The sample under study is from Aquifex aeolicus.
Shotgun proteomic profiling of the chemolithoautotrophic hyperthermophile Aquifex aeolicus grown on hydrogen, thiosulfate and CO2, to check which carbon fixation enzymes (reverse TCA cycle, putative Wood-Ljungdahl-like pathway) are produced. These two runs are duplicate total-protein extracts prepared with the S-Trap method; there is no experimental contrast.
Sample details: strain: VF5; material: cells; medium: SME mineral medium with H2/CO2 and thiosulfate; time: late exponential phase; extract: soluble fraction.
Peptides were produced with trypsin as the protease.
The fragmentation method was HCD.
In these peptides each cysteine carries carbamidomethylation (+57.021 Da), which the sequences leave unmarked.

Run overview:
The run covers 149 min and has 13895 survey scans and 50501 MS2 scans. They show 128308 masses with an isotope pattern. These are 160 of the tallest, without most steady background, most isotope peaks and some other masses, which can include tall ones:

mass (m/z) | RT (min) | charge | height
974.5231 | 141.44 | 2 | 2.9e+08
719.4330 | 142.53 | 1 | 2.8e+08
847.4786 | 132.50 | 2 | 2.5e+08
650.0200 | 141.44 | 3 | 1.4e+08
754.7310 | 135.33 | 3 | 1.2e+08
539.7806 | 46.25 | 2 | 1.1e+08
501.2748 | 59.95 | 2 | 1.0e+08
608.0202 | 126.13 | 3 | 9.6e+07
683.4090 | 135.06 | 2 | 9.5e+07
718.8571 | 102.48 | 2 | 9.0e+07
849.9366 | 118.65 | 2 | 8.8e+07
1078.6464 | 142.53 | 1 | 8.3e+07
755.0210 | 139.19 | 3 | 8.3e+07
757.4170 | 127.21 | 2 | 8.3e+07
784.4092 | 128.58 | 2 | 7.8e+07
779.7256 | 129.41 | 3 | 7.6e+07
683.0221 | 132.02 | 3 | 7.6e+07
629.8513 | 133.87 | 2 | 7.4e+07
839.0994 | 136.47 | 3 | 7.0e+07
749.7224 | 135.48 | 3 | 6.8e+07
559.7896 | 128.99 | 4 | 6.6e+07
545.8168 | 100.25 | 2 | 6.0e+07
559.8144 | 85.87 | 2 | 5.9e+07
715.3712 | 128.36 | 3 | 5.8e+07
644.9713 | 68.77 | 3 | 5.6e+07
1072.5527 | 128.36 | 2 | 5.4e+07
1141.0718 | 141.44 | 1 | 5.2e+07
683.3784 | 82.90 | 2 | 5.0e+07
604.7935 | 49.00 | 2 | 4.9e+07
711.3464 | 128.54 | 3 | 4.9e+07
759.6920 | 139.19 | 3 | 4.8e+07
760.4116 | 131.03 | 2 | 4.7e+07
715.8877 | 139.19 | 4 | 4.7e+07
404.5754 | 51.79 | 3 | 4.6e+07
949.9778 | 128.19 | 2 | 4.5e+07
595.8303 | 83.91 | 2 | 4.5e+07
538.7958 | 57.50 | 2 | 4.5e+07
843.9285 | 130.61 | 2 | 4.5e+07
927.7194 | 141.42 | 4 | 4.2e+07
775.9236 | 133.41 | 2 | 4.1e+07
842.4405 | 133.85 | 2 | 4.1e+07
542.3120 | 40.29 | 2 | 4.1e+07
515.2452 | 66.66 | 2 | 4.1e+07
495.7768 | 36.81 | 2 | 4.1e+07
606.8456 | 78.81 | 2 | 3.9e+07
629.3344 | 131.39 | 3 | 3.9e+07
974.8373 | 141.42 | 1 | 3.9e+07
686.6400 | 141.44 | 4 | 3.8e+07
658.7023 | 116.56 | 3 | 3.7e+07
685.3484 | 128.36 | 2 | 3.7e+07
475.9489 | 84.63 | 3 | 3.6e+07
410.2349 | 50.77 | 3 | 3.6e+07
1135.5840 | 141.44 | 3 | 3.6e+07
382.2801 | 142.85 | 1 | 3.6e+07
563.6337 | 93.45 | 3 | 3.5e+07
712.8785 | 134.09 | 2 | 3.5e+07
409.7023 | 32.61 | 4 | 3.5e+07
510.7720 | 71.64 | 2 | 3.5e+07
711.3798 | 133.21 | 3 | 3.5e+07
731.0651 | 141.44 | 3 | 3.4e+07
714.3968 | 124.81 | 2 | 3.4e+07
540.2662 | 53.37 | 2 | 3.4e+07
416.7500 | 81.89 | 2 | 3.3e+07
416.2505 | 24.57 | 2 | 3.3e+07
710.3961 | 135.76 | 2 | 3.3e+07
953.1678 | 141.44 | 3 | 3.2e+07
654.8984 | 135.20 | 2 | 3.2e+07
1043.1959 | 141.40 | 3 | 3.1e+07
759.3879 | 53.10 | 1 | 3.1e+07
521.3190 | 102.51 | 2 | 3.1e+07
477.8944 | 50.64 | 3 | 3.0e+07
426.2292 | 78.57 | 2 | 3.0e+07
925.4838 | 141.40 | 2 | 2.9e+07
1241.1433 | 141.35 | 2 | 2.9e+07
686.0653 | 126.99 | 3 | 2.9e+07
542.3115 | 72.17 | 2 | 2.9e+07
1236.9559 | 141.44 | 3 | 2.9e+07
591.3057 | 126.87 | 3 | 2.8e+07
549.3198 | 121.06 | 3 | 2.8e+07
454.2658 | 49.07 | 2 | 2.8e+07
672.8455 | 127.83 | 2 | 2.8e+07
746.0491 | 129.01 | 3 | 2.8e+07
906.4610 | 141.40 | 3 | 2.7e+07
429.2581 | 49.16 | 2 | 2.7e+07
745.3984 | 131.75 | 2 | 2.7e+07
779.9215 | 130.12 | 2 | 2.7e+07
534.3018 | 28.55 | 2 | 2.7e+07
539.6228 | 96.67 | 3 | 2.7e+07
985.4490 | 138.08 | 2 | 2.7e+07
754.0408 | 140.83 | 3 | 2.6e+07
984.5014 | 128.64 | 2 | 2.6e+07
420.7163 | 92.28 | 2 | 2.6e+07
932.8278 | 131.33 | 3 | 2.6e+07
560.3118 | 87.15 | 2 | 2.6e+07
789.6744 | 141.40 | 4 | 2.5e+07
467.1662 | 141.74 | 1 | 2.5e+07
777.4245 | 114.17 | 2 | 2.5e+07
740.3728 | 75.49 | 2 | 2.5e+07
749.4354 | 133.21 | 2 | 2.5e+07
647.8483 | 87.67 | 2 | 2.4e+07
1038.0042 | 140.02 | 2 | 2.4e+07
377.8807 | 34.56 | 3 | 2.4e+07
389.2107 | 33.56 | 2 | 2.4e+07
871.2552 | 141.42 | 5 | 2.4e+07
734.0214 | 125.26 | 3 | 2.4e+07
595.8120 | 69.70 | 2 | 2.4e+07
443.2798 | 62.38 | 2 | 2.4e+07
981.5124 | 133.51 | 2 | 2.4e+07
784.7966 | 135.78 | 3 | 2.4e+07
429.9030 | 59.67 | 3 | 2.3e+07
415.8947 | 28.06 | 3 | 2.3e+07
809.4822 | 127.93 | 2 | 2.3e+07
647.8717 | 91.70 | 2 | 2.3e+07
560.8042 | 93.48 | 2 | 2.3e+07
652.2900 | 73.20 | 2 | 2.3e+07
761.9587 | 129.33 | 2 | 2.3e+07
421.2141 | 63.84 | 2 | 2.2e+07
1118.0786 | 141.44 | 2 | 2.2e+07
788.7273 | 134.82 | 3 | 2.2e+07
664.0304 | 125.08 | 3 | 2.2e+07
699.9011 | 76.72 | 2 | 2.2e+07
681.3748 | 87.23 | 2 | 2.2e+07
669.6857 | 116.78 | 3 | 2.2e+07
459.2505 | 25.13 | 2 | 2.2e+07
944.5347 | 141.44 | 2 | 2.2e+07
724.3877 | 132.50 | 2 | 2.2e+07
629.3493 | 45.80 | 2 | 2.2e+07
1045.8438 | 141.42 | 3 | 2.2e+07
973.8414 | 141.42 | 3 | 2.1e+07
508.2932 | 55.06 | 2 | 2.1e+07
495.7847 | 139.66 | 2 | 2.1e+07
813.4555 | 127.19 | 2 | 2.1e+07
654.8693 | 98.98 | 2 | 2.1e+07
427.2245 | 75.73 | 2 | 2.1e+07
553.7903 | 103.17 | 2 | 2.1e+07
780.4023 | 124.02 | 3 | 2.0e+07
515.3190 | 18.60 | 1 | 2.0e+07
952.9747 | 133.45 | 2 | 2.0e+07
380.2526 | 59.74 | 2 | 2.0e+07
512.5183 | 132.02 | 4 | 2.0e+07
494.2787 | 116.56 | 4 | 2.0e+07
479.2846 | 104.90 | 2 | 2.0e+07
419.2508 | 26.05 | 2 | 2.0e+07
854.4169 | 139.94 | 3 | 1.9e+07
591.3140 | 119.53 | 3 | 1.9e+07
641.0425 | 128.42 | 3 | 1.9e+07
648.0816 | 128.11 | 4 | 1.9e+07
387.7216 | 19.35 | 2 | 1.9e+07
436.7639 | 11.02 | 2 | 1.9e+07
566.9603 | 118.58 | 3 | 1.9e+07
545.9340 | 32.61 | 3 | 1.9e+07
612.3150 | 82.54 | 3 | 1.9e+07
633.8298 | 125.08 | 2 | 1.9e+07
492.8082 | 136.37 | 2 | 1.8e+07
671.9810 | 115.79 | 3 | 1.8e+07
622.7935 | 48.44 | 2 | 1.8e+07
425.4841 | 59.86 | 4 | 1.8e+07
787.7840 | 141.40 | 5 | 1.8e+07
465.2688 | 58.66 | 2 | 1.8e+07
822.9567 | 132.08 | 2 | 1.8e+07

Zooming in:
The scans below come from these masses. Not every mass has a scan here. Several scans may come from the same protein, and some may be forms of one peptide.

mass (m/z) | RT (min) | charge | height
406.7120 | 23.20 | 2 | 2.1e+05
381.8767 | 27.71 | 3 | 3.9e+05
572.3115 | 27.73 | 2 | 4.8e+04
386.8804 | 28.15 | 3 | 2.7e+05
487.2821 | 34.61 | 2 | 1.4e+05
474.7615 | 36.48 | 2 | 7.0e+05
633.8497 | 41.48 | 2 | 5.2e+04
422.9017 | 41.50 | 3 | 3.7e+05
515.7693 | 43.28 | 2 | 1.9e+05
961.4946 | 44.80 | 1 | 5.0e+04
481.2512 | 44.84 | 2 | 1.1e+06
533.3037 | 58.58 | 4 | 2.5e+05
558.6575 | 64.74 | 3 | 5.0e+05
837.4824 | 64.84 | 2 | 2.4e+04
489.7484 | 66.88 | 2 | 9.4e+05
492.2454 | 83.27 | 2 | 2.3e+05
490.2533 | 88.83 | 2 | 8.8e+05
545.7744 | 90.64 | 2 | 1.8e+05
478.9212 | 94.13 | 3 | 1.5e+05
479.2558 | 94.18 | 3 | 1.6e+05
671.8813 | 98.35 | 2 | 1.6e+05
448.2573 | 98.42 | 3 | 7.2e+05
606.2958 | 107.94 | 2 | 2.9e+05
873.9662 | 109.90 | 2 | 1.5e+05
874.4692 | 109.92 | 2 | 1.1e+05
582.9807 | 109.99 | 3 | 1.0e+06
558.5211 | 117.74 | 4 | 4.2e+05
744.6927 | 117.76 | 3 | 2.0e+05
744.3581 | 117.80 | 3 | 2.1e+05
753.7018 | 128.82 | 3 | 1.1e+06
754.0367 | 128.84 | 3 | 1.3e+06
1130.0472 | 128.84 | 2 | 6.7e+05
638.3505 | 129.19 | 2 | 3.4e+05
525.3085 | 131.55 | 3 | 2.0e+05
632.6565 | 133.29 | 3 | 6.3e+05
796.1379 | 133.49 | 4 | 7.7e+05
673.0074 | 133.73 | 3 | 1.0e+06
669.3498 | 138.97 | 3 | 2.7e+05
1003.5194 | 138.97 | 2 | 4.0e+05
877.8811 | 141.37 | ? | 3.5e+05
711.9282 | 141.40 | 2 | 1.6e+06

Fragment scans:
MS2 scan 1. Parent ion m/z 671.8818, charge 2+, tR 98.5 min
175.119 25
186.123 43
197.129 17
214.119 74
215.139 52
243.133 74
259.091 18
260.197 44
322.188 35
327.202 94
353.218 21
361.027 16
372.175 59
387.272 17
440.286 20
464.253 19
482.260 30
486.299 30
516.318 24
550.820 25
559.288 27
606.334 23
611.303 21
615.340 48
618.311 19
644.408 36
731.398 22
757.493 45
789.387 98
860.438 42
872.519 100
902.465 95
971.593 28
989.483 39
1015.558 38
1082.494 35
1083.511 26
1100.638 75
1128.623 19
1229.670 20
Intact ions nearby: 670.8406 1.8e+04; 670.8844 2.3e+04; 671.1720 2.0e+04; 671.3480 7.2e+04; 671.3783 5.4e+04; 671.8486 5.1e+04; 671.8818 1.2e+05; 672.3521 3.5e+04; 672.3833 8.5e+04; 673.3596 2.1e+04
Annotation:
m/z 175.119: y1 +R
m/z 387.272: y3 +VL
m/z 516.318: y4 +E
m/z 644.408: y5 +K
m/z 757.493: y6 +L
m/z 872.519: y7 +D
m/z 971.593: y8 +V
m/z 486.299: y8^2
m/z 1100.638: y9 +E
m/z 550.820: y9^2
m/z 1229.670: y10 +E
m/z 615.340: y10^2
m/z 243.133: b2 +IE
m/z 372.175: b3 +E
m/z 606.334: y10-18^2
m/z 215.139: a2
m/z 259.091: internal-EE
Potential peptides:
1. IEEVDLKEVLR	near certain
Source protein: Reverse gyrase 1 (rgy1, O67037)
Probably co-isolated: NVLIIGGGDGGTLR (2+, m/z 671.38): b2 214.119, b3 327.202, b4 440.286, y9 789.387, y10 902.465, y11 1015.558

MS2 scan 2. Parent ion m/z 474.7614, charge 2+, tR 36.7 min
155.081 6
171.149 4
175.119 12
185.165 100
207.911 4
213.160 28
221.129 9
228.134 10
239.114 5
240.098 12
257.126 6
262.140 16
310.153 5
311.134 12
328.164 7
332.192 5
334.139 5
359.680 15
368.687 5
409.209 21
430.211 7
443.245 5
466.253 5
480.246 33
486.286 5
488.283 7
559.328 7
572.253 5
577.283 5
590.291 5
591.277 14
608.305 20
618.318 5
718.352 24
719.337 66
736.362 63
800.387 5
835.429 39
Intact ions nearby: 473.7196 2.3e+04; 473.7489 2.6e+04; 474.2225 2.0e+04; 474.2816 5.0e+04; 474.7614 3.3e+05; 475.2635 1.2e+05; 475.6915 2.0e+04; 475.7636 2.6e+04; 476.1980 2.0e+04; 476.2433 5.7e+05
Annotation:
m/z 262.140: y2 +DK
m/z 409.209: y3 +F
m/z 480.246: y4 +A
m/z 608.305: y5 +Q
m/z 736.362: y6 +Q
m/z 368.687: y6^2
m/z 835.429: y7 +V
m/z 213.160: b2 +IV
m/z 590.291: y5-18
m/z 591.277: y5-17
m/z 718.352: y6-18
m/z 719.337: y6-17
m/z 359.680: y6-18^2
m/z 185.165: a2
m/z 466.253: precursor-17^2
m/z 228.134: internal-VQ
m/z 257.126: internal-QQ
m/z 328.164: internal-QQA
m/z 334.139: internal-AFD
Potential peptides:
1. IVQQAFDK	near certain
Source protein: Reverse gyrase 1 (rgy1, O67037)

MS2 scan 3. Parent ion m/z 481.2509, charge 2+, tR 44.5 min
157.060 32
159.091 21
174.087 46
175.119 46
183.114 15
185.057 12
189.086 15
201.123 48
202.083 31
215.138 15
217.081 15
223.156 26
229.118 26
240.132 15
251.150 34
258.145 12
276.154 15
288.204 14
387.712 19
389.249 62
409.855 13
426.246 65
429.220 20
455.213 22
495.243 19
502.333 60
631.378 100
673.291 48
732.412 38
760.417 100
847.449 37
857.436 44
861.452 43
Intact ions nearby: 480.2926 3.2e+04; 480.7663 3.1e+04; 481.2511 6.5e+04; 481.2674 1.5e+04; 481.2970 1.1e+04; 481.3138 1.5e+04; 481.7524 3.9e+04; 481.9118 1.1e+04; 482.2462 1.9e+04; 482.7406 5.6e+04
Annotation:
m/z 175.119: y1 +R
m/z 288.204: y2 +L
m/z 389.249: y3 +T
m/z 502.333: y4 +L
m/z 631.378: y5 +E
m/z 760.417: y6 +E
m/z 847.449: y7 +S
m/z 202.083: b2 +NS
m/z 185.057: b2-17
m/z 174.087: a2
m/z 189.086: internal-SE-28
m/z 215.138: internal-LT
m/z 217.081: internal-SE
Potential peptides:
1. NSEELTLR	near certain
Source protein: Reverse gyrase 1 (rgy1, O67037)

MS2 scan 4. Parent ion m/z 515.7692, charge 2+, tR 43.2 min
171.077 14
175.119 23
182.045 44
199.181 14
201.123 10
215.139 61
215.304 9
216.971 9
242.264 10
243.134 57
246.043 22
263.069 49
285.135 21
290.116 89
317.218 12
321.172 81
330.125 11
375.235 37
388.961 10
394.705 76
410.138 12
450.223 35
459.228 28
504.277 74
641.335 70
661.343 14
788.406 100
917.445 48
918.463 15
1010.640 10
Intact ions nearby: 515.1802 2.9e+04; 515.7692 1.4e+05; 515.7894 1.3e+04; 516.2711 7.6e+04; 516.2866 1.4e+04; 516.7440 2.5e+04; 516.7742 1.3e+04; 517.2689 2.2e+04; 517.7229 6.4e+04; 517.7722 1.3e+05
Annotation:
m/z 175.119: y1 +R
m/z 375.235: y3 +VT
m/z 504.277: y4 +E
m/z 641.335: y5 +H
m/z 321.172: y5^2
m/z 788.406: y6 +F
m/z 394.705: y6^2
m/z 917.445: y7 +E
m/z 459.228: y7^2
m/z 243.134: b2 +IE
m/z 450.223: y7-18^2
m/z 215.139: a2
m/z 201.123: internal-VT
m/z 285.135: internal-FH
Potential peptides:
1. IEFHEVTR	near certain
Source protein: Reverse gyrase 1 (rgy1, O67037)

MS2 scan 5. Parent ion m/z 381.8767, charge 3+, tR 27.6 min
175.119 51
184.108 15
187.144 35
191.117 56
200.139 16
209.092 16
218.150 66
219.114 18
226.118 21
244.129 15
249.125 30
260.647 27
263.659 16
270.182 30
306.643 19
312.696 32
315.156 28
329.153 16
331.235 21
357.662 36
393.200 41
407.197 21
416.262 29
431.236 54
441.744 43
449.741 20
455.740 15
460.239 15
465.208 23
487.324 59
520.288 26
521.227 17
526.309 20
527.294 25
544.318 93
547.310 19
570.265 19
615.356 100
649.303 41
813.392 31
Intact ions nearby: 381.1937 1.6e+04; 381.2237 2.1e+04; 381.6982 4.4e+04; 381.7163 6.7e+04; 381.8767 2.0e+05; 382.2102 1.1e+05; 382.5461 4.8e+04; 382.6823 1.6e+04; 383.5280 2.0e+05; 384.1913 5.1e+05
Annotation:
m/z 218.150: y2 +AK
m/z 331.235: y3 +I
m/z 487.324: y5 +GV
m/z 312.696: y6^2 +H
m/z 244.129: b2 +DK
m/z 329.153: b5^2 +EFH
m/z 357.662: b6^2 +G
m/z 813.392: b7 +V
m/z 407.197: b7^2
m/z 200.139: y2-18
m/z 441.744: y8-18^2
m/z 226.118: b2-18
m/z 270.182: internal-GVI
Potential peptides:
1. DKEFHGVIAK	near certain
Source protein: Reverse gyrase 1 (rgy1, O67037)

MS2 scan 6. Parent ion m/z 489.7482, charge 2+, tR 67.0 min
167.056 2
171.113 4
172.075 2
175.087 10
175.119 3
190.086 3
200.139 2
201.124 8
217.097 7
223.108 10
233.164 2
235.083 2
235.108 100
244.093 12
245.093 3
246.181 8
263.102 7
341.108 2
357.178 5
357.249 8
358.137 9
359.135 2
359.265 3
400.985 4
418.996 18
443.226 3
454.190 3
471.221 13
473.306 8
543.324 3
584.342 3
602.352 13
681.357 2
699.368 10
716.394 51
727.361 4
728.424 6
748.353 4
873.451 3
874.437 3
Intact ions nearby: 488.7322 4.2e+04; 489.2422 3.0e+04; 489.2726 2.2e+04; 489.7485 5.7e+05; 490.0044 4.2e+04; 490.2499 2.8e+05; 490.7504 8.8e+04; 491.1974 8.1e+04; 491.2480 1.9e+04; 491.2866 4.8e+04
Annotation:
m/z 246.181: y2 +VK
m/z 359.265: y3 +L
m/z 473.306: y4 +N
m/z 602.352: y5 +E
m/z 716.394: y6 +N
m/z 263.102: b2 +DF
m/z 584.342: y5-18
m/z 699.368: y6-17
m/z 245.093: b2-18
m/z 359.135: b3-18
m/z 235.108: a2
m/z 244.093: internal-NE
m/z 357.178: internal-ENL
m/z 358.137: internal-NEN
m/z 471.221: internal-NENL
Potential peptides:
1. DFNENLVK	near certain
Source protein: Reverse gyrase 1 (rgy1, O67037)

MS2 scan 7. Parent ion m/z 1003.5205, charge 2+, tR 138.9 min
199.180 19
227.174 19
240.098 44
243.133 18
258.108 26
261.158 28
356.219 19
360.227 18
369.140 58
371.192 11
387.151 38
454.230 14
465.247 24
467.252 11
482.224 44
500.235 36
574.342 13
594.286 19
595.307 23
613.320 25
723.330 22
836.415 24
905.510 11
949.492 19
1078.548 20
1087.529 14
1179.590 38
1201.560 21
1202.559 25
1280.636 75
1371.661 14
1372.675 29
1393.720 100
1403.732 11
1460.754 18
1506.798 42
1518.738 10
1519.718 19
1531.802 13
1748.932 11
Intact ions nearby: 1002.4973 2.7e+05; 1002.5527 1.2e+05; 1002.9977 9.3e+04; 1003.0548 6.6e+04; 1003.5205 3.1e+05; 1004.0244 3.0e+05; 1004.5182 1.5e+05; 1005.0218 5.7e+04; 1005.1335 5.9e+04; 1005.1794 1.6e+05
Annotation:
m/z 261.158: y2 +NK
m/z 465.247: y4 +GF
m/z 594.286: y5 +E
m/z 723.330: y6 +E
m/z 836.415: y7 +L
m/z 949.492: y8 +I
m/z 1078.548: y9 +E
m/z 1179.590: y10 +T
m/z 1280.636: y11 +T
m/z 1393.720: y12 +L
m/z 1506.798: y13 +I
m/z 1748.932: y15 +EL
m/z 258.108: b2 +EQ
m/z 387.151: b3 +E
m/z 500.235: b4 +L
m/z 613.320: b5 +I
m/z 240.098: b2-18
m/z 369.140: b3-18
m/z 482.224: b4-18
m/z 595.307: b5-18
m/z 199.180: internal-LI-28
m/z 227.174: internal-LI
m/z 243.133: internal-EL
m/z 356.219: internal-ELI
m/z 371.192: internal-QEL
Potential peptides:
1. EQELILTTEILEEGFNK	near certain
Source protein: Reverse gyrase 1 (rgy1, O67037)

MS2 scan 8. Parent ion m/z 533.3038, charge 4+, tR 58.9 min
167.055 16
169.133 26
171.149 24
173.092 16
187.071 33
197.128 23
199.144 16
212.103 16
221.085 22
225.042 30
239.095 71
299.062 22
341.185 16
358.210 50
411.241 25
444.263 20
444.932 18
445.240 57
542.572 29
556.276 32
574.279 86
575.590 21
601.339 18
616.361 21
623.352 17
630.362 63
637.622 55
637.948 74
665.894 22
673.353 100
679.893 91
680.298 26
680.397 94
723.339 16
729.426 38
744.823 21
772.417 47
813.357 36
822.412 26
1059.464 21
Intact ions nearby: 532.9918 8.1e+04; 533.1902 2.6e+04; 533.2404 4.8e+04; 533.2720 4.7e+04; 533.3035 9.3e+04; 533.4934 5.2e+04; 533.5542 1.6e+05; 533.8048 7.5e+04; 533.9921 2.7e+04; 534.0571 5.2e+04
Annotation:
m/z 358.210: y3 +PNK
m/z 445.240: y4 +S
m/z 574.279: y5 +E
m/z 673.353: y6 +V
m/z 772.417: y7 +V
m/z 723.339: b6
m/z 822.412: b7 +V
m/z 630.362: b11^2
m/z 679.893: b12^2 +V
m/z 729.426: b13^2 +V
m/z 341.185: y3-17
m/z 556.276: y5-18
m/z 173.092: a2
m/z 169.133: internal-PV-28
m/z 171.149: internal-VV-28
m/z 197.128: internal-PV
m/z 199.144: internal-VV
m/z 212.103: internal-PN
m/z 680.397: b12^2+i
Potential peptides:
1. AEQKEHVKPVLVVVESPNK	very likely
Source protein: Reverse gyrase 1 (rgy1, O67037)

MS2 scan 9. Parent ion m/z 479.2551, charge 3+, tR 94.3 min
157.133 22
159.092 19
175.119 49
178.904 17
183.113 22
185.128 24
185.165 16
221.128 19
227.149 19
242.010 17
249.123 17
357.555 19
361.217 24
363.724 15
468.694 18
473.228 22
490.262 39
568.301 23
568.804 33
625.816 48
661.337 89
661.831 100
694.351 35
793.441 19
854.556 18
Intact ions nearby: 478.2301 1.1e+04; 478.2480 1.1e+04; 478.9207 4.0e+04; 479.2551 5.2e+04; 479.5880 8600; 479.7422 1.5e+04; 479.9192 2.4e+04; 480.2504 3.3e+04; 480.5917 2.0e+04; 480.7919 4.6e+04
Annotation:
m/z 175.119: y1 +R
m/z 361.217: y3 +VS
m/z 490.262: y4 +E
m/z 694.351: y6 +GF
m/z 568.301: y9^2 +RWV
m/z 625.816: y10^2 +D
m/z 661.337: y11^2 +A
m/z 185.128: b2 +IA
m/z 157.133: a2
m/z 159.092: immonium W
m/z 568.804: y9^2+i
Potential peptides:
1. IADRWVGFEVSR via the M+1 peak	near certain
Source protein: Reverse gyrase 1 (rgy1, O67037)

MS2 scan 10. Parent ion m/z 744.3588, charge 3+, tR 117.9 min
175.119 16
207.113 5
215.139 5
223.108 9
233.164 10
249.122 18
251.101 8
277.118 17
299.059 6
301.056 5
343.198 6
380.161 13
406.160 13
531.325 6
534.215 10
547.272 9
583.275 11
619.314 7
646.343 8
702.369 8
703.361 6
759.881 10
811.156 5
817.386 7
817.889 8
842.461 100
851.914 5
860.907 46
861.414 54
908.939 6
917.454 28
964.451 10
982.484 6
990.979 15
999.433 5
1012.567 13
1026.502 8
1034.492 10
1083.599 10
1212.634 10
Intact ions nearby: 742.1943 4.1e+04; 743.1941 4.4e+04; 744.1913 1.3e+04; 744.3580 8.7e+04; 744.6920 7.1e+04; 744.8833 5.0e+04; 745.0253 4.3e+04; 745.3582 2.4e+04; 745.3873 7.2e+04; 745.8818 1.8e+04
Annotation:
m/z 175.119: y1 +R
m/z 531.325: y4 +LKD
m/z 646.343: y5 +D
m/z 702.369: y11^2
m/z 759.881: y12^2 +D
m/z 817.386: y13^2 +D
m/z 860.907: y14^2 +S
m/z 917.454: y15^2 +L
m/z 990.979: y16^2 +F
m/z 1034.492: y17^2 +S
m/z 251.101: b2 +YS
m/z 851.914: y14-18^2
m/z 908.939: y15-17^2
m/z 982.484: y16-17^2
m/z 380.161: b3-18
m/z 223.108: a2
m/z 817.889: y13^2+i
m/z 861.414: y14^2+i
Potential peptides:
1. YSFLSDDFVEERPDLKDR	near certain
Source protein: Reverse gyrase 1 (rgy1, O67037)

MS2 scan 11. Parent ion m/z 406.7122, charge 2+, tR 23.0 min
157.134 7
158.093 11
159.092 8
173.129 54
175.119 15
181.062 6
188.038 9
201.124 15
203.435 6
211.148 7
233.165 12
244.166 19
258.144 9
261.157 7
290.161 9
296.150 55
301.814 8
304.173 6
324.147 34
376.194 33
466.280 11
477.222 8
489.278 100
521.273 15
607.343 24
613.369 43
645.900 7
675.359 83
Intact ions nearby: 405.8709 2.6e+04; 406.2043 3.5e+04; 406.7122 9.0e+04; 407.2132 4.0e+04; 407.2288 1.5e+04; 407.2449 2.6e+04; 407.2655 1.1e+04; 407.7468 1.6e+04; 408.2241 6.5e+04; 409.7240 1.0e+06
Annotation:
m/z 175.119: y1 +R
m/z 376.194: y4 +SGG
m/z 489.278: y5 +L
m/z 675.359: y6 +W
m/z 324.147: b2 +HW
m/z 158.093: y1-17
m/z 296.150: a2
m/z 173.129: internal-LS-28
m/z 201.124: internal-LS
m/z 258.144: internal-LSG
m/z 159.092: immonium W
Potential peptides:
1. HWLSGGR	near certain
Source protein: Reverse gyrase 1 (rgy1, O67037)

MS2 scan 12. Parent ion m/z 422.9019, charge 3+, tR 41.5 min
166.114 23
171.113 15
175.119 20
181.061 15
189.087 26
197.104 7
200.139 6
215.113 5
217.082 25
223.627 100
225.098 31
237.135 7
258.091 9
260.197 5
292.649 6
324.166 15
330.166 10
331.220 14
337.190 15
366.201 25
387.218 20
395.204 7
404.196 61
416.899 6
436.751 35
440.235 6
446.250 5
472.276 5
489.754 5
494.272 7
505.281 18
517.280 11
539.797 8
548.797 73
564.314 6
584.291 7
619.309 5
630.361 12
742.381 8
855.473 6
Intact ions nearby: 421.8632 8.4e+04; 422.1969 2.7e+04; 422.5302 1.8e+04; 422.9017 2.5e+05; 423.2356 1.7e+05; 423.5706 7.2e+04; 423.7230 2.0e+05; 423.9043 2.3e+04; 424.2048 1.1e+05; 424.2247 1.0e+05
Annotation:
m/z 175.119: y1 +R
m/z 331.220: y2 +R
m/z 166.114: y2^2
m/z 446.250: y3 +D
m/z 223.627: y3^2
m/z 387.218: y6^2 +LVD
m/z 436.751: y7^2 +V
m/z 505.281: y8^2 +H
m/z 337.190: y8^3
m/z 548.797: y9^2 +S
m/z 366.201: y9^3
m/z 171.113: b2 +GL
m/z 395.204: b4 +SH
m/z 494.272: b5 +V
m/z 215.113: y3-17^2
m/z 855.473: y7-17
m/z 539.797: y9-18^2
m/z 416.899: precursor-18^3
m/z 197.104: internal-SH-28
m/z 225.098: internal-SH
m/z 237.135: internal-HV
m/z 324.166: internal-SHV
Potential peptides:
1. GLSHVLVDDRR	near certain
Source protein: Reverse gyrase 1 (rgy1, O67037)

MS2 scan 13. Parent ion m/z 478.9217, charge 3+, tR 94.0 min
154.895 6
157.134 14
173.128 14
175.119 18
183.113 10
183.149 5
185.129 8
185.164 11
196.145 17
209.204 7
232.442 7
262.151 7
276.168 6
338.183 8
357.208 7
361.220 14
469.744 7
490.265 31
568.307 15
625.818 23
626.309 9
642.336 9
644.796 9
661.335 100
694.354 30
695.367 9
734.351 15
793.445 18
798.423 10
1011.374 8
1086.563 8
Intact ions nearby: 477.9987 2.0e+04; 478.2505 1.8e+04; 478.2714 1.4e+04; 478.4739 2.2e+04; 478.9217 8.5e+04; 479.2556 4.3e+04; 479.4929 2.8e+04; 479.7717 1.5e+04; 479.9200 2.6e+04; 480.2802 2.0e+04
Annotation:
m/z 175.119: y1 +R
m/z 262.151: y2 +S
m/z 361.220: y3 +V
m/z 490.265: y4 +E
m/z 694.354: y6 +GF
m/z 568.307: y9^2 +RWV
m/z 625.818: y10^2 +D
m/z 661.335: y11^2 +A
m/z 185.129: b2 +IA
m/z 642.336: b5 +DRW
m/z 798.423: b7 +VG
m/z 157.134: a2
Potential peptides:
1. IADRWVGFEVSR	near certain
Source protein: Reverse gyrase 1 (rgy1, O67037)

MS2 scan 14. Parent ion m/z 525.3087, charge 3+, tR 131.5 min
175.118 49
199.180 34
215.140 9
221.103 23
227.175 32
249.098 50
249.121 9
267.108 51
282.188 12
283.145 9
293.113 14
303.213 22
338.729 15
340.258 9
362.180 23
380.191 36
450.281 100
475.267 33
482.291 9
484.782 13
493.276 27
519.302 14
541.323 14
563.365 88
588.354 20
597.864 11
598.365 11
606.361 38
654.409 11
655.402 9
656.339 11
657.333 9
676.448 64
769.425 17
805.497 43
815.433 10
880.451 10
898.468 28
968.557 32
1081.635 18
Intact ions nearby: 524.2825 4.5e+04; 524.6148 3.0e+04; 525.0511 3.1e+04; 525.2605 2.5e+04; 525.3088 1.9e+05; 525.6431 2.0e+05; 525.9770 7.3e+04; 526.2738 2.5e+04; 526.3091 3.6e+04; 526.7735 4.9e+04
Annotation:
m/z 175.118: y1 +R
m/z 303.213: y2 +K
m/z 450.281: y3 +F
m/z 563.365: y4 +I
m/z 282.188: y4^2
m/z 676.448: y5 +L
m/z 338.729: y5^2
m/z 805.497: y6 +E
m/z 968.557: y7 +Y
m/z 484.782: y7^2
m/z 1081.635: y8 +L
m/z 541.323: y8^2
m/z 597.864: y9^2 +L
m/z 654.409: y10^2 +L
m/z 482.291: y11^3 +H
m/z 267.108: b2 +EH
m/z 380.191: b3 +L
m/z 493.276: b4 +L
m/z 606.361: b5 +L
m/z 769.425: b6 +Y
m/z 898.468: b7 +E
m/z 249.098: b2-18
m/z 362.180: b3-18
m/z 475.267: b4-18
m/z 588.354: b5-18
m/z 880.451: b7-18
m/z 519.302: precursor-18^3
m/z 199.180: internal-LL-28
m/z 227.175: internal-LL
m/z 293.113: internal-YE
m/z 340.258: internal-LLL
m/z 598.365: y9^2+i
Potential peptides:
1. EHLLLYELIFKR	near certain
Source protein: Reverse gyrase 1 (rgy1, O67037)

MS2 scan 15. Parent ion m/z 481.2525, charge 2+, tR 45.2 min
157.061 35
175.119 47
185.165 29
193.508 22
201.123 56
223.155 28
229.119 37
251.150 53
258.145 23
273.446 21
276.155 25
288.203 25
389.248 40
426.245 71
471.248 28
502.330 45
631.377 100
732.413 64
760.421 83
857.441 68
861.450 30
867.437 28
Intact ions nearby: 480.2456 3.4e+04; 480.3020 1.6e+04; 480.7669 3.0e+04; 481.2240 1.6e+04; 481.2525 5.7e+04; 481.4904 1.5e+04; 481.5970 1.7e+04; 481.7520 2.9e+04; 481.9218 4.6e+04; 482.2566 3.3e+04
Same precursor as scan 3. Shared peaks include scan 3's y1, y2, y3, y4, y5 and y6.
Annotation:
m/z 175.119: y1 +R
m/z 288.203: y2 +L
m/z 389.248: y3 +T
m/z 502.330: y4 +L
m/z 631.377: y5 +E
m/z 760.421: y6 +E
Potential peptides:
1. NSEELTLR	near certain
Source protein: Reverse gyrase 1 (rgy1, O67037)

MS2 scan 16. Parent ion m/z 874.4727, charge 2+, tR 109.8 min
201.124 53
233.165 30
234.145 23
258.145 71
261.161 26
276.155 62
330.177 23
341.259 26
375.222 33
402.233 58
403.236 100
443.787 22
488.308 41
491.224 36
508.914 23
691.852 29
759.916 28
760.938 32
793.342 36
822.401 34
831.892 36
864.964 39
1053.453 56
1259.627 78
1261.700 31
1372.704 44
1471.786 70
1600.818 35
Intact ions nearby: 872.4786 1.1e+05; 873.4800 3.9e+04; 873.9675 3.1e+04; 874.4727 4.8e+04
Annotation:
m/z 276.155: y2 +EK
m/z 375.222: y3 +V
m/z 488.308: y4 +I
m/z 1261.700: y10
m/z 759.916: y12^2 +QE
m/z 1259.627: b10
m/z 1372.704: b11 +I
m/z 1471.786: b12 +V
m/z 1600.818: b13 +E
m/z 258.145: y2-18
m/z 201.124: a2
m/z 864.964: precursor-18^2
m/z 233.165: internal-FL-28
m/z 261.161: internal-FL
Potential peptides:
1. EVQEFLLREDIVEK via the M+1 peak	very likely
Source protein: Reverse gyrase 1 (rgy1, O67037)

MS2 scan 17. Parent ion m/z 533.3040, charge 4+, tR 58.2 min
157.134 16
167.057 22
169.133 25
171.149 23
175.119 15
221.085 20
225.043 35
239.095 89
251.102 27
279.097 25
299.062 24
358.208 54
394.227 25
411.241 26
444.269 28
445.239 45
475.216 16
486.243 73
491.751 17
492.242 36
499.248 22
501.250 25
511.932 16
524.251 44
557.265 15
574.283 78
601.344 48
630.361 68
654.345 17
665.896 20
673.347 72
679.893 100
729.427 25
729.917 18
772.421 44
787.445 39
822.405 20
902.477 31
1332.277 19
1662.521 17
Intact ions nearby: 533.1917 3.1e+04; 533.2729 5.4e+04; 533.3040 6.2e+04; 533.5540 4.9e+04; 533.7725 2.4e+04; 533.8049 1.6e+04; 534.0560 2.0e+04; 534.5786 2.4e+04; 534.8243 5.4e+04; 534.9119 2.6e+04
The same precursor as scan 8. The peaks in common include that scan's b11^2, b12^2, b13^2, y3, y4, y5, y6 and y7.
Annotation:
m/z 358.208: y3 +PNK
m/z 445.239: y4 +S
m/z 574.283: y5 +E
m/z 673.347: y6 +V
m/z 772.421: y7 +V
m/z 822.405: b7
m/z 630.361: b11^2
m/z 679.893: b12^2 +V
m/z 729.427: b13^2 +V
m/z 557.265: y5-17
Potential peptides:
1. AEQKEHVKPVLVVVESPNK	very likely
Source protein: Reverse gyrase 1 (rgy1, O67037)

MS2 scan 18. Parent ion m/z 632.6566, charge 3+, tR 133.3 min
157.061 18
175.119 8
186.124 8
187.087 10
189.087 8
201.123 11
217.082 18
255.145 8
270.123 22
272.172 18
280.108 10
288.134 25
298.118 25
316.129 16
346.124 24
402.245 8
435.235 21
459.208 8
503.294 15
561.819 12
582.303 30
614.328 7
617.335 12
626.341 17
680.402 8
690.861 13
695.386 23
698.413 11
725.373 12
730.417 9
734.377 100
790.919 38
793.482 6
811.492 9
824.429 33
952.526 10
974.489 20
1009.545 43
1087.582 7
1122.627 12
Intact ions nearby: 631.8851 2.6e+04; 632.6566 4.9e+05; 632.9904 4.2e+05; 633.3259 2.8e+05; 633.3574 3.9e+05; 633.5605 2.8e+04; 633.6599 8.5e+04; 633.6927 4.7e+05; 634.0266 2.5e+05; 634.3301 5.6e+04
Annotation:
m/z 175.119: y1 +R
m/z 272.172: y2 +P
m/z 435.235: y3 +Y
m/z 582.303: y4 +F
m/z 695.386: y5 +L
m/z 824.429: y6 +E
m/z 952.526: y7 +K
m/z 1009.545: y8 +G
m/z 1122.627: y9 +L
m/z 561.819: y9^2
m/z 626.341: y10^2 +E
m/z 690.861: y11^2 +E
m/z 734.377: y12^2 +S
m/z 790.919: y13^2 +I
m/z 316.129: b2 +EW
m/z 255.145: y2-17
m/z 617.335: y10-18^2
m/z 725.373: y12-18^2
m/z 298.118: b2-18
m/z 288.134: a2
m/z 186.124: internal-GK
m/z 189.087: internal-SE-28
m/z 201.123: internal-IS
m/z 217.082: internal-SE
m/z 346.124: internal-SEE
m/z 459.208: internal-ISEE
Potential peptides:
1. EWISEELGKELFYPR	near certain
Source protein: Reverse gyrase 1 (rgy1, O67037)
Probably co-isolated: EKDVLLIIDEVQTGIGR (3+, m/z 633.36): y4 402.245, y5 503.294, b6 698.413, y7 730.417, b7 811.492, y9 974.489

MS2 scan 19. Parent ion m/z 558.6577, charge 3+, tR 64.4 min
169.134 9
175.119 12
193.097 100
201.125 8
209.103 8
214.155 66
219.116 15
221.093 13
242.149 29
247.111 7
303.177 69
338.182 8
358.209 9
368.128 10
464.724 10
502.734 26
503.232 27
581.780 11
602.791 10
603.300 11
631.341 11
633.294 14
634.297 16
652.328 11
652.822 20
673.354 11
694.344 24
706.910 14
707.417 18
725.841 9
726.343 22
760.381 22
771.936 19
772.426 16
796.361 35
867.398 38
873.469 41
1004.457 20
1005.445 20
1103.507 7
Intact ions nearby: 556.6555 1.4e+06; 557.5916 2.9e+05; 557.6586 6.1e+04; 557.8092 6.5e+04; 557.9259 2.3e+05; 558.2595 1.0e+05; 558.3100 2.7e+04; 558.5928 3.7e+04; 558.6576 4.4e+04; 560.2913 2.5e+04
Relative to scan 8, this peptide measures about 456.23 Da lighter. Recurring here: that scan's y3, y6 and y7.
Annotation:
m/z 358.209: y3 +PNK
m/z 673.354: y6 +VES
m/z 772.426: y7 +V
m/z 707.417: b13^2
m/z 338.182: a3
Potential peptides:
1. EHVKPVLVVVESPNK	very likely
Source protein: Reverse gyrase 1 (rgy1, O67037)
Probably co-isolated: GYM[+15.9949]VTVHAYTNDQR (3+, m/z 557.59): y1 175.119, b2 221.093, y2 303.177, b3 368.128, y5 633.294, y6 796.361, y7 867.398, y8 1004.457

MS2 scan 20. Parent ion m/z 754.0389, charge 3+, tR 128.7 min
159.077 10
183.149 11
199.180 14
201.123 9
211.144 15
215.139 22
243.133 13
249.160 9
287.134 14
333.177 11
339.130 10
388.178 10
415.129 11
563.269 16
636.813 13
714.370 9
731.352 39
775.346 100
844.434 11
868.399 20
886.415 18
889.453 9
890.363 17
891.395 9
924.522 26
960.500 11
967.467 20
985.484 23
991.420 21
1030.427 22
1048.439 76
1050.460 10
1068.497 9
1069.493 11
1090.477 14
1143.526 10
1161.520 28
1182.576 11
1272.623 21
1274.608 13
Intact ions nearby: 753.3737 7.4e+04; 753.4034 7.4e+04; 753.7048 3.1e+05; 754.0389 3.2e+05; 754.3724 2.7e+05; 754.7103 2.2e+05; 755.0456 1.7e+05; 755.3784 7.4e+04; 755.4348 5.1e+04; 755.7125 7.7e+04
Annotation:
m/z 333.177: y3 +GEK
m/z 563.269: y5 +TE
m/z 775.346: y7 +PD
m/z 388.178: y7^2
m/z 890.363: y8 +D
m/z 991.420: y9 +T
m/z 1048.439: y10 +G
m/z 1161.520: y11 +I
m/z 1274.608: y12 +L
m/z 243.133: b2 +EL
m/z 886.415: b8
m/z 985.484: b9 +V
m/z 1030.427: y10-18
m/z 1143.526: y11-18
m/z 868.399: b8-18
m/z 967.467: b9-18
m/z 215.139: a2
m/z 159.077: internal-GT
m/z 201.123: internal-TV
Potential peptides:
1. ELAQEVDTVLIGTDPDTEGEK via the M+1 peak	very likely
Source protein: Reverse gyrase 1 (rgy1, O67037)

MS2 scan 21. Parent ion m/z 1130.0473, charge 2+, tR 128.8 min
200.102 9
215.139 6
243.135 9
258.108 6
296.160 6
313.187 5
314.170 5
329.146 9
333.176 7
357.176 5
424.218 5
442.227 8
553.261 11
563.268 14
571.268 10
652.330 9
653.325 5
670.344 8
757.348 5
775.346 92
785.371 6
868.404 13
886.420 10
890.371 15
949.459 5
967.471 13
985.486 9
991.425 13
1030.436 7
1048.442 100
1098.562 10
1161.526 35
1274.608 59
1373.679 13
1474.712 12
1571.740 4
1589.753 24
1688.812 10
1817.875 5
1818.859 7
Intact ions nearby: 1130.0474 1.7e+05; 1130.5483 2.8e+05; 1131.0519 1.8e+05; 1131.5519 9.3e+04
Annotation:
m/z 333.176: y3 +GEK
m/z 563.268: y5 +TE
m/z 775.346: y7 +PD
m/z 890.371: y8 +D
m/z 991.425: y9 +T
m/z 1048.442: y10 +G
m/z 1161.526: y11 +I
m/z 1274.608: y12 +L
m/z 1373.679: y13 +V
m/z 1474.712: y14 +T
m/z 1589.753: y15 +D
m/z 1688.812: y16 +V
m/z 1817.875: y17 +E
m/z 243.135: b2 +EL
m/z 314.170: b3 +A
m/z 442.227: b4 +Q
m/z 571.268: b5 +E
m/z 670.344: b6 +V
m/z 785.371: b7 +D
m/z 886.420: b8 +T
m/z 985.486: b9 +V
m/z 1098.562: b10 +L
m/z 757.348: y7-18
m/z 1030.436: y10-18
m/z 1571.740: y15-18
m/z 296.160: b3-18
m/z 424.218: b4-18
m/z 553.261: b5-18
m/z 652.330: b6-18
m/z 653.325: b6-17
m/z 868.404: b8-18
m/z 967.471: b9-18
m/z 215.139: a2
m/z 200.102: internal-AQ
m/z 258.108: internal-QE
m/z 313.187: internal-LAQ
m/z 329.146: internal-AQE
m/z 357.176: internal-QEV
Potential peptides:
1. ELAQEVDTVLIGTDPDTEGEK	near certain
Source protein: Reverse gyrase 1 (rgy1, O67037)

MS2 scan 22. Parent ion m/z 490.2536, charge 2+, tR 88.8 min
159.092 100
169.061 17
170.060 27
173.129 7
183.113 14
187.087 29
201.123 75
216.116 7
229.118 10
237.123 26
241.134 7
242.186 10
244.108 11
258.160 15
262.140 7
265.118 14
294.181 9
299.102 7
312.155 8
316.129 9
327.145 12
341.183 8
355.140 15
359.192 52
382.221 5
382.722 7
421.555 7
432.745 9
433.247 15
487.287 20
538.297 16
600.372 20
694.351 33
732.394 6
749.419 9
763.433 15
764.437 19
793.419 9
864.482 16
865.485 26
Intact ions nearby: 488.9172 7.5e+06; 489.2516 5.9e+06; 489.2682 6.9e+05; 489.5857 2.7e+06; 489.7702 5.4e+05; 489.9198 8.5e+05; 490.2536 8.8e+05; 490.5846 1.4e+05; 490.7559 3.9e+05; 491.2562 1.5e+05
Annotation:
m/z 694.351: y6
m/z 793.419: y7 +V
m/z 237.123: y4-17^2
m/z 258.160: a2
m/z 159.092: immonium W
Potential peptides:
1. WVGFEVSR	likely
Source protein: Reverse gyrase 1 (rgy1, O67037), if the peptide is right
Probably co-isolated: EGWEVTYLKPDK (3+, m/z 488.92): y2 262.140, y3 359.192, y4 487.287, y5 600.372, y6 763.433, y7 864.482

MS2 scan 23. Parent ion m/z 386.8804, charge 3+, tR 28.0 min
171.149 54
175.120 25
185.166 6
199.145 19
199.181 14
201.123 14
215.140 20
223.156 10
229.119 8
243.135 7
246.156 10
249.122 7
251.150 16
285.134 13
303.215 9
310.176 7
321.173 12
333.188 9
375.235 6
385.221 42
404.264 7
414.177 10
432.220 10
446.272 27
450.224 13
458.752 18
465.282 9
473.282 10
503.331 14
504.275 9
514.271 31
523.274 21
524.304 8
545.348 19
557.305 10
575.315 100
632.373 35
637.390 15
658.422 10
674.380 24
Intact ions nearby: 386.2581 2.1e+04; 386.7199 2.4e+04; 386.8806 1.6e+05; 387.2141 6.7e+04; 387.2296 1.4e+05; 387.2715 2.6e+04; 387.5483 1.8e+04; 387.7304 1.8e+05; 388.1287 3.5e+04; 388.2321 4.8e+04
Relative to scan 4, this peptide measures about 128.10 Da heavier. The peaks in common include that scan's b2. Moved by the same mass, divided by the ion's charge: that scan's y1 to 303.215 (y2 here), y3 to 503.331 (y4 here), y4 to 632.373 (y5 here), y5^2 to 385.221 (y6^2 here), y6^2 to 458.752 (y7^2 here).
Annotation:
m/z 303.215: y2 +RK
m/z 404.264: y3 +T
m/z 503.331: y4 +V
m/z 632.373: y5 +E
m/z 385.221: y6^2 +H
m/z 458.752: y7^2 +F
m/z 523.274: y8^2 +E
m/z 243.135: b2 +IE
m/z 514.271: y8-18^2
m/z 215.140: a2
m/z 414.177: internal-EFH
Potential peptides:
1. IEFHEVTRK	near certain
Source protein: Reverse gyrase 1 (rgy1, O67037)

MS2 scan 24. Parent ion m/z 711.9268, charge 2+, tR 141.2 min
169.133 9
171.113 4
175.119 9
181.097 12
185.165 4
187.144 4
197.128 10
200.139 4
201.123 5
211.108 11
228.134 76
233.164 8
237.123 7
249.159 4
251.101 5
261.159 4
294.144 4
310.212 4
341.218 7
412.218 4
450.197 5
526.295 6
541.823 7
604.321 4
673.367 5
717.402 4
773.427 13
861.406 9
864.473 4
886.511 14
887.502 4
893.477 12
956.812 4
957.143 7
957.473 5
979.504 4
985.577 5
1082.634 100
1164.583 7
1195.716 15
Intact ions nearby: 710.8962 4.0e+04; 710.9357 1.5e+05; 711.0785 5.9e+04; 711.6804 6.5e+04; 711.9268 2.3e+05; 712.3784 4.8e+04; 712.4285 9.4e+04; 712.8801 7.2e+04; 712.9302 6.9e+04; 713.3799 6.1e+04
Annotation:
m/z 175.119: y1 +R
m/z 773.427: y6
m/z 886.511: y7 +L
m/z 985.577: y8 +V
m/z 1082.634: y9 +P
m/z 541.823: y9^2
m/z 1195.716: y10 +I
m/z 228.134: b2 +VQ
m/z 341.218: b3 +I
m/z 211.108: b2-17
m/z 200.139: a2
m/z 169.133: internal-PV-28
m/z 171.113: internal-LG
m/z 197.128: internal-PV
m/z 310.212: internal-IPV
Potential peptides:
1. VQIPVLGWIIER	near certain
Source protein: Reverse gyrase 1 (rgy1, O67037)

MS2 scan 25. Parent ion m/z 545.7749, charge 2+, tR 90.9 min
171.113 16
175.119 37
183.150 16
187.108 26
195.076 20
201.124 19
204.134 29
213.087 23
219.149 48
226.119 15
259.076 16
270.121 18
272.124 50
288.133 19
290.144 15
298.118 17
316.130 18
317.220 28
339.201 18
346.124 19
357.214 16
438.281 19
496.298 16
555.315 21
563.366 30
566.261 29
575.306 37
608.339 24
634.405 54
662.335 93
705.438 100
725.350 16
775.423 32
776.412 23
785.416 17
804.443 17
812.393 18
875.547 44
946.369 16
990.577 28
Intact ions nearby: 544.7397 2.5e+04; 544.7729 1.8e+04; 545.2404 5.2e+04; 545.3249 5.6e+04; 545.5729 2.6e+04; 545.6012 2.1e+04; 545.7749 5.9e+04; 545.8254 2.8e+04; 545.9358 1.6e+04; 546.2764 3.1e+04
Relative to scan 18, the neutral mass is about 805.41 Da lighter. Recurring here: scan 18's b2. Moved by the same mass: scan 18's y8 to 204.134 (y2 here), y9 to 317.220 (y3 here).
Annotation:
m/z 204.134: y2 +GK
m/z 317.220: y3 +L
m/z 575.306: y5 +EE
m/z 662.335: y6 +S
m/z 775.423: y7 +I
m/z 316.130: b2 +EW
m/z 187.108: y2-17
m/z 298.118: b2-18
m/z 288.133: a2
m/z 346.124: internal-SEE
Potential peptides:
1. EWISEELGK	near certain
Source protein: Reverse gyrase 1 (rgy1, O67037)

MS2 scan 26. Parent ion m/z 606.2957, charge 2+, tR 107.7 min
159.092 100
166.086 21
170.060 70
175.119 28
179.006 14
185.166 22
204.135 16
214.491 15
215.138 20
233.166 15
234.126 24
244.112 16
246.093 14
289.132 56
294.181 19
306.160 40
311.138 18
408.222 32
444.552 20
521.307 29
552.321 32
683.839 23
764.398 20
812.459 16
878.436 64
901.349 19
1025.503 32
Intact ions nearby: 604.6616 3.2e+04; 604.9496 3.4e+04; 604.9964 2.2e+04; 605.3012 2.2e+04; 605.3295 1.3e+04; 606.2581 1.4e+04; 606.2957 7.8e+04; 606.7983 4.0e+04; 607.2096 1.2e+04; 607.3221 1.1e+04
Annotation:
m/z 294.181: y2 +FK
m/z 408.222: y3 +N
m/z 521.307: y4 +I
m/z 764.398: y6 +QD
m/z 878.436: y7 +N
m/z 1025.503: y8 +F
m/z 306.160: a2
m/z 159.092: immonium W
Potential peptides:
1. WFNQDINFK	near certain
Source protein: Reverse gyrase 1 (rgy1, O67037)

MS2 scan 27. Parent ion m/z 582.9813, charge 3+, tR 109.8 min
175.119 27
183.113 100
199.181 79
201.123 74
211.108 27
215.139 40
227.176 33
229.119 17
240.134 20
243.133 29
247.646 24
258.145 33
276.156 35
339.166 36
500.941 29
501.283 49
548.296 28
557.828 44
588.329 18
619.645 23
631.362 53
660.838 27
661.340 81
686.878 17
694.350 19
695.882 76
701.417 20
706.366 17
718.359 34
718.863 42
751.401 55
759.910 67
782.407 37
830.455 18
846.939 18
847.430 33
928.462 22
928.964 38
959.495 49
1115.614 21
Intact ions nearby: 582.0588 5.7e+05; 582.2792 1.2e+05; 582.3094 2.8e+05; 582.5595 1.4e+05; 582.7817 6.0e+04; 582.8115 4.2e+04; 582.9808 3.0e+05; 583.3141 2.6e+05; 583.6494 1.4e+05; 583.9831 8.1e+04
Annotation:
m/z 276.156: y2 +EK
m/z 501.283: y8^2
m/z 557.828: y9^2 +L
m/z 631.362: y10^2 +F
m/z 695.882: y11^2 +E
m/z 759.910: y12^2 +Q
m/z 229.119: b2 +EV
m/z 258.145: y2-18
m/z 686.878: y11-18^2
m/z 751.401: y12-17^2
m/z 211.108: b2-18
m/z 339.166: b3-18
m/z 201.123: a2
Potential peptides:
1. EVQEFLLREDIVEK	very likely
Source protein: Reverse gyrase 1 (rgy1, O67037)

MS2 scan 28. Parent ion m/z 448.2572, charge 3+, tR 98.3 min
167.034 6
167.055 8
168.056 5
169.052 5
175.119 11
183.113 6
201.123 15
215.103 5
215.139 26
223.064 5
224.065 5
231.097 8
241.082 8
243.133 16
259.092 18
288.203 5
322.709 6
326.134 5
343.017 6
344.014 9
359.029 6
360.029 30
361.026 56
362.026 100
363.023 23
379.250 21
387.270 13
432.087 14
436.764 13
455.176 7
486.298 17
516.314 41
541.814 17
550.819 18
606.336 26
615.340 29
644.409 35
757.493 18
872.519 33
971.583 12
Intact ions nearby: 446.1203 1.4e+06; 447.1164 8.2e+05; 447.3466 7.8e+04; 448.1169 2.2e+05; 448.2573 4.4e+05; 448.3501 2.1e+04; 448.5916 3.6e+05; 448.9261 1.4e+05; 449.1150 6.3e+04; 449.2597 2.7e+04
Same neutral mass as scan 1, in a different charge state and at about the same time. Recurring here: that scan's y4, y5, y6, y7, y8, y8^2, y9^2 and y10^2.
Annotation:
m/z 175.119: y1 +R
m/z 288.203: y2 +L
m/z 387.270: y3 +V
m/z 516.314: y4 +E
m/z 644.409: y5 +K
m/z 322.709: y5^2
m/z 757.493: y6 +L
m/z 379.250: y6^2
m/z 872.519: y7 +D
m/z 436.764: y7^2
m/z 971.583: y8 +V
m/z 486.298: y8^2
m/z 550.819: y9^2 +E
m/z 615.340: y10^2 +E
m/z 243.133: b2 +IE
m/z 541.814: y9-18^2
m/z 606.336: y10-18^2
m/z 215.139: a2
m/z 215.103: internal-VD
m/z 231.097: internal-EE-28
m/z 241.082: internal-EE-18
m/z 259.092: internal-EE
Potential peptides:
1. IEEVDLKEVLR	near certain
Source protein: Reverse gyrase 1 (rgy1, O67037)

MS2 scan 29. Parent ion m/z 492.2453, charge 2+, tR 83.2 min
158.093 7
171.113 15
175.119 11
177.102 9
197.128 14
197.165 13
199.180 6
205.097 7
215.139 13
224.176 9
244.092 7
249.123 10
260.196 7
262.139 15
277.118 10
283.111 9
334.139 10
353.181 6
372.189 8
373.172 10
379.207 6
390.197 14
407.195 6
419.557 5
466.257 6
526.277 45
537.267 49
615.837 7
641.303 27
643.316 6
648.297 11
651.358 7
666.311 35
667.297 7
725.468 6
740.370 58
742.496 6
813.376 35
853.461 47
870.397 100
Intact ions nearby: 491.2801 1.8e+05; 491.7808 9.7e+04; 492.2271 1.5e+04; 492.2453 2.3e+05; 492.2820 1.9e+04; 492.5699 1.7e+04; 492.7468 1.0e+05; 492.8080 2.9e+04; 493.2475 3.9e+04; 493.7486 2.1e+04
Annotation:
m/z 262.139: y2 +DK
m/z 390.197: y3 +Q
m/z 537.267: y4 +F
m/z 666.311: y5 +E
m/z 813.376: y6 +F
m/z 407.195: y6^2
m/z 870.397: y7 +G
m/z 171.113: b2 +LG
m/z 372.189: y3-18
m/z 373.172: y3-17
m/z 648.297: y5-18
m/z 177.102: internal-GF-28
m/z 205.097: internal-GF
m/z 244.092: internal-QD
m/z 249.123: internal-FE-28
m/z 277.118: internal-FE
m/z 334.139: internal-GFE
Potential peptides:
1. LGFEFQDK	near certain
Source protein: Reverse gyrase 1 (rgy1, O67037)

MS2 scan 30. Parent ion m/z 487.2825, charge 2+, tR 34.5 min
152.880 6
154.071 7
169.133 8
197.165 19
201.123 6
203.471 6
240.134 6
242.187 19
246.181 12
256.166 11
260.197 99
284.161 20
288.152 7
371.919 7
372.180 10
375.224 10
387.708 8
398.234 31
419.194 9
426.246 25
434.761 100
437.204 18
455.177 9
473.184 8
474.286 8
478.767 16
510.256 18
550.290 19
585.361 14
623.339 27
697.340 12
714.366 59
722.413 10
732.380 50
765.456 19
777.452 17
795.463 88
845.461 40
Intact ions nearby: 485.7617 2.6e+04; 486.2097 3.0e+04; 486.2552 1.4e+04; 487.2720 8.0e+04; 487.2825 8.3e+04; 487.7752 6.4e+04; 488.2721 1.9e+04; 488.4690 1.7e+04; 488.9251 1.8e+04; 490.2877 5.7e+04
Annotation:
m/z 260.197: y2 +LK
m/z 375.224: y3 +D
m/z 732.380: y6 +EEV
m/z 845.461: y7 +I
m/z 242.187: b2 +KI
m/z 714.366: b6
m/z 697.340: b6-17
m/z 478.767: precursor-17^2
m/z 473.184: internal-EEVD
Potential peptides:
1. KIEEVDLK	near certain
Source protein: Reverse gyrase 1 (rgy1, O67037)

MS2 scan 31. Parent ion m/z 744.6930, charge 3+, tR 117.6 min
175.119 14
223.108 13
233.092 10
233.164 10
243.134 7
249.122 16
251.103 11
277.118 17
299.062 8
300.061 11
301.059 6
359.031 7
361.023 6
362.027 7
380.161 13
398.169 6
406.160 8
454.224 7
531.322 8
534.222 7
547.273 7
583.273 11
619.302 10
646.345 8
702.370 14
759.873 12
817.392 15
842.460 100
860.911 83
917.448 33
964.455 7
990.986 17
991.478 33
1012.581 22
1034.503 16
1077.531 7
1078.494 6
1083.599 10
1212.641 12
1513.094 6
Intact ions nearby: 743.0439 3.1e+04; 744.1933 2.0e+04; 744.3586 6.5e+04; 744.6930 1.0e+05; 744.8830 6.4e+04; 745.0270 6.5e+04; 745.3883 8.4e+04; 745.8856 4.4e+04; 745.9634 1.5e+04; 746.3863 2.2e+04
Annotation:
m/z 175.119: y1 +R
m/z 531.322: y4 +LKD
m/z 646.345: y5 +D
m/z 702.370: y11^2
m/z 759.873: y12^2 +D
m/z 817.392: y13^2 +D
m/z 860.911: y14^2 +S
m/z 917.448: y15^2 +L
m/z 990.986: y16^2 +F
m/z 1034.503: y17^2 +S
m/z 251.103: b2 +YS
m/z 398.169: b3 +F
m/z 233.092: b2-18
m/z 380.161: b3-18
m/z 223.108: a2
Potential peptides:
1. YSFLSDDFVEERPDLKDR via the M+1 peak	near certain
Source protein: Reverse gyrase 1 (rgy1, O67037)

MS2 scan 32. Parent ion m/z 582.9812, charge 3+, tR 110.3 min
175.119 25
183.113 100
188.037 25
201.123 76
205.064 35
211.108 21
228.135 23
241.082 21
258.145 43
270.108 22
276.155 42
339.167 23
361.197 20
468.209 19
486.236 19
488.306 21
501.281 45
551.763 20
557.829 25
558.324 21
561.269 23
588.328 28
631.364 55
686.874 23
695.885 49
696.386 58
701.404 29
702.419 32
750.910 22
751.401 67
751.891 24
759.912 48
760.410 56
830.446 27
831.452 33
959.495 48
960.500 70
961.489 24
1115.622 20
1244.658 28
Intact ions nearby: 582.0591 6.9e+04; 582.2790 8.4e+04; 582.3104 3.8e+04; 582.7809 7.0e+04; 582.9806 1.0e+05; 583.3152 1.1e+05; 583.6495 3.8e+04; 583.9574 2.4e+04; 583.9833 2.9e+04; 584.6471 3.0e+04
Same precursor as scan 27. The peaks in common include scan 27's y2, y8^2, y9^2, y10^2, y11^2 and y12^2.
Annotation:
m/z 276.155: y2 +EK
m/z 488.306: y4 +IV
m/z 501.281: y8^2
m/z 557.829: y9^2 +L
m/z 631.364: y10^2 +F
m/z 695.885: y11^2 +E
m/z 759.912: y12^2 +Q
m/z 258.145: y2-18
m/z 686.874: y11-18^2
m/z 750.910: y12-18^2
m/z 751.401: y12-17^2
m/z 211.108: b2-18
m/z 339.167: b3-18
m/z 468.209: b4-18
m/z 201.123: a2
m/z 228.135: internal-VQ
m/z 696.386: y11^2+i
m/z 760.410: y12^2+i
Potential peptides:
1. EVQEFLLREDIVEK	near certain
Source protein: Reverse gyrase 1 (rgy1, O67037)

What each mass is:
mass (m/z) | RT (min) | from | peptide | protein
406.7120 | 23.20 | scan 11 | HWLSGGR | rgy1
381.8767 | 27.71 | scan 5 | DKEFHGVIAK | rgy1
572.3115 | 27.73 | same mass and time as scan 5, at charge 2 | DKEFHGVIAK | rgy1
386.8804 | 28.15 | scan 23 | IEFHEVTRK | rgy1
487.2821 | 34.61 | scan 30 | KIEEVDLK | rgy1
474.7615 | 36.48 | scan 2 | IVQQAFDK | rgy1
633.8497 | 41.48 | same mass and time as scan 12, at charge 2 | GLSHVLVDDRR | rgy1
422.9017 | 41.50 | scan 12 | GLSHVLVDDRR | rgy1
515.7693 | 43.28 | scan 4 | IEFHEVTR | rgy1
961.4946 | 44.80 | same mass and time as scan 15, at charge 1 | NSEELTLR | rgy1
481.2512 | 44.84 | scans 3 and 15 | NSEELTLR | rgy1
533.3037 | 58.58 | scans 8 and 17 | AEQKEHVKPVLVVVESPNK | rgy1
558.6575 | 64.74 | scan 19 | EHVKPVLVVVESPNK | rgy1
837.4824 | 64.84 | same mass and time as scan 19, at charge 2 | EHVKPVLVVVESPNK | rgy1
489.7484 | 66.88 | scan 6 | DFNENLVK | rgy1
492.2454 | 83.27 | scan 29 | LGFEFQDK | rgy1
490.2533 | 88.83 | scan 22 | WVGFEVSR (uncertain) | rgy1, if the peptide is right
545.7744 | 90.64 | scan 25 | EWISEELGK | rgy1
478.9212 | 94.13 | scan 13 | IADRWVGFEVSR | rgy1
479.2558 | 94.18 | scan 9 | IADRWVGFEVSR via the M+1 peak | rgy1
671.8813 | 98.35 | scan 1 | IEEVDLKEVLR | rgy1
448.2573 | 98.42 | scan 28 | IEEVDLKEVLR | rgy1
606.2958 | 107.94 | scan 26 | WFNQDINFK | rgy1
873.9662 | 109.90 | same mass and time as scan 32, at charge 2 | EVQEFLLREDIVEK | rgy1
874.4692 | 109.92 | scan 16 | EVQEFLLREDIVEK via the M+1 peak | rgy1
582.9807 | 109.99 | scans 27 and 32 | EVQEFLLREDIVEK | rgy1
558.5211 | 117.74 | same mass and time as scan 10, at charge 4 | YSFLSDDFVEERPDLKDR | rgy1
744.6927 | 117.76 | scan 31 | YSFLSDDFVEERPDLKDR via the M+1 peak | rgy1
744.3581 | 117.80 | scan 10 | YSFLSDDFVEERPDLKDR | rgy1
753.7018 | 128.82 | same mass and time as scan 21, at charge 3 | ELAQEVDTVLIGTDPDTEGEK | rgy1
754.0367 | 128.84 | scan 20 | ELAQEVDTVLIGTDPDTEGEK via the M+1 peak | rgy1
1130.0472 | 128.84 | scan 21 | ELAQEVDTVLIGTDPDTEGEK | rgy1
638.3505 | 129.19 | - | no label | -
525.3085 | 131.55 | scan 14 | EHLLLYELIFKR | rgy1
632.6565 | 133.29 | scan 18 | EWISEELGKELFYPR | rgy1
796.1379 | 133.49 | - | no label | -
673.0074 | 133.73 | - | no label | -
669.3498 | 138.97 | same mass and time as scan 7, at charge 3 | EQELILTTEILEEGFNK | rgy1
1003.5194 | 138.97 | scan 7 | EQELILTTEILEEGFNK | rgy1
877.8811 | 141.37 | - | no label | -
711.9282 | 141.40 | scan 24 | VQIPVLGWIIER | rgy1

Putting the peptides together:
- Scans 1, 2, 3, 4, 5, 6, 7, 8, 9, 10, 11, 12, 13, 14, 15, 16, 17, 18, 19, 20, 21, 23, 24, 25, 26, 27, 28, 29, 30, 31 and 32: 23 peptides of Reverse gyrase 1 (rgy1, O67037). These scans cover residues 447-464, 471-484, 487-494, 528-538, 549-569, 588-606, 652-661, 684-704, 723-731, 742-749, 756-794, 818-825, 909-923, 960-971 and 995-1011 of its 1146 residues. Scan 22 may belong here too.